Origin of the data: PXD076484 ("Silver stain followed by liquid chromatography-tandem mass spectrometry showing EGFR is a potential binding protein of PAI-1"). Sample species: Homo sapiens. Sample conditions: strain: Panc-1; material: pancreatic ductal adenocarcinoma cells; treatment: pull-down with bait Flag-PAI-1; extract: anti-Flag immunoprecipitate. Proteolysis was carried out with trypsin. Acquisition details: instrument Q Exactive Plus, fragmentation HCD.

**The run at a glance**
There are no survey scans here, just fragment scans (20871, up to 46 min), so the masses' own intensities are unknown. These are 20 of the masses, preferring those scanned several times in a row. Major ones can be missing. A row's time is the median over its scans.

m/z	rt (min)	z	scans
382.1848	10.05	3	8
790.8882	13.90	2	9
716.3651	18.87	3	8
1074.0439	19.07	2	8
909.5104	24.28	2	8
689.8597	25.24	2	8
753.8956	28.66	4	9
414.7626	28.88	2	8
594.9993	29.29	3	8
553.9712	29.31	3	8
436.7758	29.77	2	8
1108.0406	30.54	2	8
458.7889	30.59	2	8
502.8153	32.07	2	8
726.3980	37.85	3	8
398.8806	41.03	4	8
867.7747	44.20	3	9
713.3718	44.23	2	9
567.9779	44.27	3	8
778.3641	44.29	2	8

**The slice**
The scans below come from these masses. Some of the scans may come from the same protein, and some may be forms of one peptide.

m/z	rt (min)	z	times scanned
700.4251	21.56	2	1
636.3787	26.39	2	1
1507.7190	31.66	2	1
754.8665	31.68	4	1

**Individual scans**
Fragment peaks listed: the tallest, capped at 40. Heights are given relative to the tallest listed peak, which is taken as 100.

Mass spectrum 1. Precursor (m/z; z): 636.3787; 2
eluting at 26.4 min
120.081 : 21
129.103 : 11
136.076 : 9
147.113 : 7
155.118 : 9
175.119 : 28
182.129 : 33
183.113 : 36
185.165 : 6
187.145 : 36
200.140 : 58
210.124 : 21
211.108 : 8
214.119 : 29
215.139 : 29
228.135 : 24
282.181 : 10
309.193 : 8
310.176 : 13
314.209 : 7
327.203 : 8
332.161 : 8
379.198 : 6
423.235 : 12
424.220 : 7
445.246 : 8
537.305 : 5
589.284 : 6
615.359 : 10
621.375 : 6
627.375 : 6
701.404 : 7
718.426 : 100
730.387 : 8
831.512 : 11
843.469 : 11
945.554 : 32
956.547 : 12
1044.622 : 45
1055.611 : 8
Putative peptide: QVVNIPSFIVR
Conf.: high
Alternative assignments: none found
Assignments: 120.081 is imm F; 175.119 is y(1); 200.140 is a(2); 210.124 is b(2)-H2O; 211.108 is b(2)-NH3; 214.119 is internal-VN; 228.135 is b(2); 309.193 is b(3)-H2O; 310.176 is b(3)-NH3; 327.203 is b(3); 332.161 is internal-PSF; 423.235 is b(4)-H2O; 424.220 is b(4)-NH3; 445.246 is internal-IPSF; 537.305 is b(5)-NH3; 621.375 is y(5); 627.375 is p-H2O++; 701.404 is y(6)-NH3; 718.426 is y(6); 831.512 is y(7); 945.554 is y(8); 1044.622 is y(9)

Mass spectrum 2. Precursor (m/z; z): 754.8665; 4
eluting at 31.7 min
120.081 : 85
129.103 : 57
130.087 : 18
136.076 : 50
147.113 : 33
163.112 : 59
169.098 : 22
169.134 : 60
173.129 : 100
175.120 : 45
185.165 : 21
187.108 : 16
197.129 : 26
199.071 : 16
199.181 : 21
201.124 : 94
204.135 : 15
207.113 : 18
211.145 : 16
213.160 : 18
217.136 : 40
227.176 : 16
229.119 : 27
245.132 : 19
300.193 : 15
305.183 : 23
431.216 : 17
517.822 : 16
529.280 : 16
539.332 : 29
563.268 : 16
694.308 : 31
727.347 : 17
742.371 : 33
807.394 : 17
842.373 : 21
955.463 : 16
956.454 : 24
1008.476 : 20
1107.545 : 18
Putative peptide: SLVEASSSGVSVLSLC[Carbamidomethyl]EKGDAMIMEETGK via the M+2 peak
Conf.: fairly high
Alternative assignments: none found
Assignments: 129.103 is y(1)-H2O; 130.087 is y(1)-NH3; 147.113 is y(1); 173.129 is a(2); 187.108 is y(2)-NH3; 201.124 is b(2); 204.135 is y(2); 300.193 is b(3); 305.183 is y(3); 563.268 is y(5); 694.308 is y(6); 807.394 is y(7); 956.454 is y(17)++

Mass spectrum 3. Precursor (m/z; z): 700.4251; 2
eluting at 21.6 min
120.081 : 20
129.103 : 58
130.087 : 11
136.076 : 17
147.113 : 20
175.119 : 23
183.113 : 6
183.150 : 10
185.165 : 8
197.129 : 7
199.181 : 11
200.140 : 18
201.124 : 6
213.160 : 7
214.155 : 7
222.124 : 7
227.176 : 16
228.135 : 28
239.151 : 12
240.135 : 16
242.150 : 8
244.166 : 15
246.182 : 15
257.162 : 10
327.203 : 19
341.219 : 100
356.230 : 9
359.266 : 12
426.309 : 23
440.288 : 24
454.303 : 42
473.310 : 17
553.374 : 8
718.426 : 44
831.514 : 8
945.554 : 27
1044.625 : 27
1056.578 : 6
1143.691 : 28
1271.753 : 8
Against scan 1, the neutral mass is about 128.09 Da heavier. Recurring here: scan 1's y(1), y(6), y(7), y(8) and y(9). Shifted by that mass: scan 1's b(2) to 356.230 (b(3) here).
Putative peptide: KQVVNIPSFIVR
Conf.: high
Alternative assignments: none found
Assignments: 120.081 is imm F; 175.119 is y(1); 239.151 is b(2)-H2O; 240.135 is b(2)-NH3; 257.162 is b(2); 327.203 is internal-QVV; 356.230 is b(3); 718.426 is y(6); 831.514 is y(7); 945.554 is y(8); 1044.625 is y(9); 1143.691 is y(10); 1271.753 is y(11)

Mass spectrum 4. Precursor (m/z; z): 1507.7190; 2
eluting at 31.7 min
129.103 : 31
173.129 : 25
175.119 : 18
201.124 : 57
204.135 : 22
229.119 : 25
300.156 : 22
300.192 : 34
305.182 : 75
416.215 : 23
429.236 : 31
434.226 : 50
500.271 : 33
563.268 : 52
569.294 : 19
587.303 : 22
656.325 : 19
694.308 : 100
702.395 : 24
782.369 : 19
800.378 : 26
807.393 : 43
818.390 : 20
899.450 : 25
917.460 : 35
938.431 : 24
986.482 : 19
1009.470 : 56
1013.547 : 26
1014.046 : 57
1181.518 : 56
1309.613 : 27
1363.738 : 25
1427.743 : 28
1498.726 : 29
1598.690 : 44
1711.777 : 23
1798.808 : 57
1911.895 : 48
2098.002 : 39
Putative peptide: SLVEASSSGVSVLSLC[Carbamidomethyl]EKGDAMIMEETGK
Conf.: high
Alternative assignments: none found
Assignments: 129.103 is y(1)-H2O; 173.129 is a(2); 201.124 is b(2); 204.135 is y(2); 229.119 is internal-VE; 300.156 is internal-VEA; 300.192 is b(3); 305.182 is y(3); 416.215 is y(4)-H2O; 429.236 is b(4); 434.226 is y(4); 500.271 is b(5); 563.268 is y(5); 569.294 is b(6)-H2O; 587.303 is b(6); 656.325 is b(7)-H2O; 694.308 is y(6); 800.378 is b(9)-H2O; 807.393 is y(7); 818.390 is b(9); 899.450 is b(10)-H2O; 917.460 is b(10); 938.431 is y(8); 986.482 is b(11)-H2O; 1009.470 is y(9); 1181.518 is y(11); 1309.613 is y(12); 1498.726 is p-H2O++; 1598.690 is y(14); 1711.777 is y(15); 1798.808 is y(16); 1911.895 is y(17); 2098.002 is y(19)

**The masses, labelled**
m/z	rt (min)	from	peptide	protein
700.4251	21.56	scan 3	KQVVNIPSFIVR	RPS9
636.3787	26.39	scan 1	QVVNIPSFIVR	RPS9
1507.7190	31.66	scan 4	SLVEASSSGVSVLSLC[Carbamidomethyl]EKGDAMIMEETGK	PA2G4
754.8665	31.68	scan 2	SLVEASSSGVSVLSLC[Carbamidomethyl]EKGDAMIMEETGK via the M+2 peak	PA2G4

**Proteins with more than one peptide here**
- Scans 1 and 3: 2 peptides of Small ribosomal subunit protein uS4 (RPS9, P46781). These scans cover residues 139-150 of its 194 residues.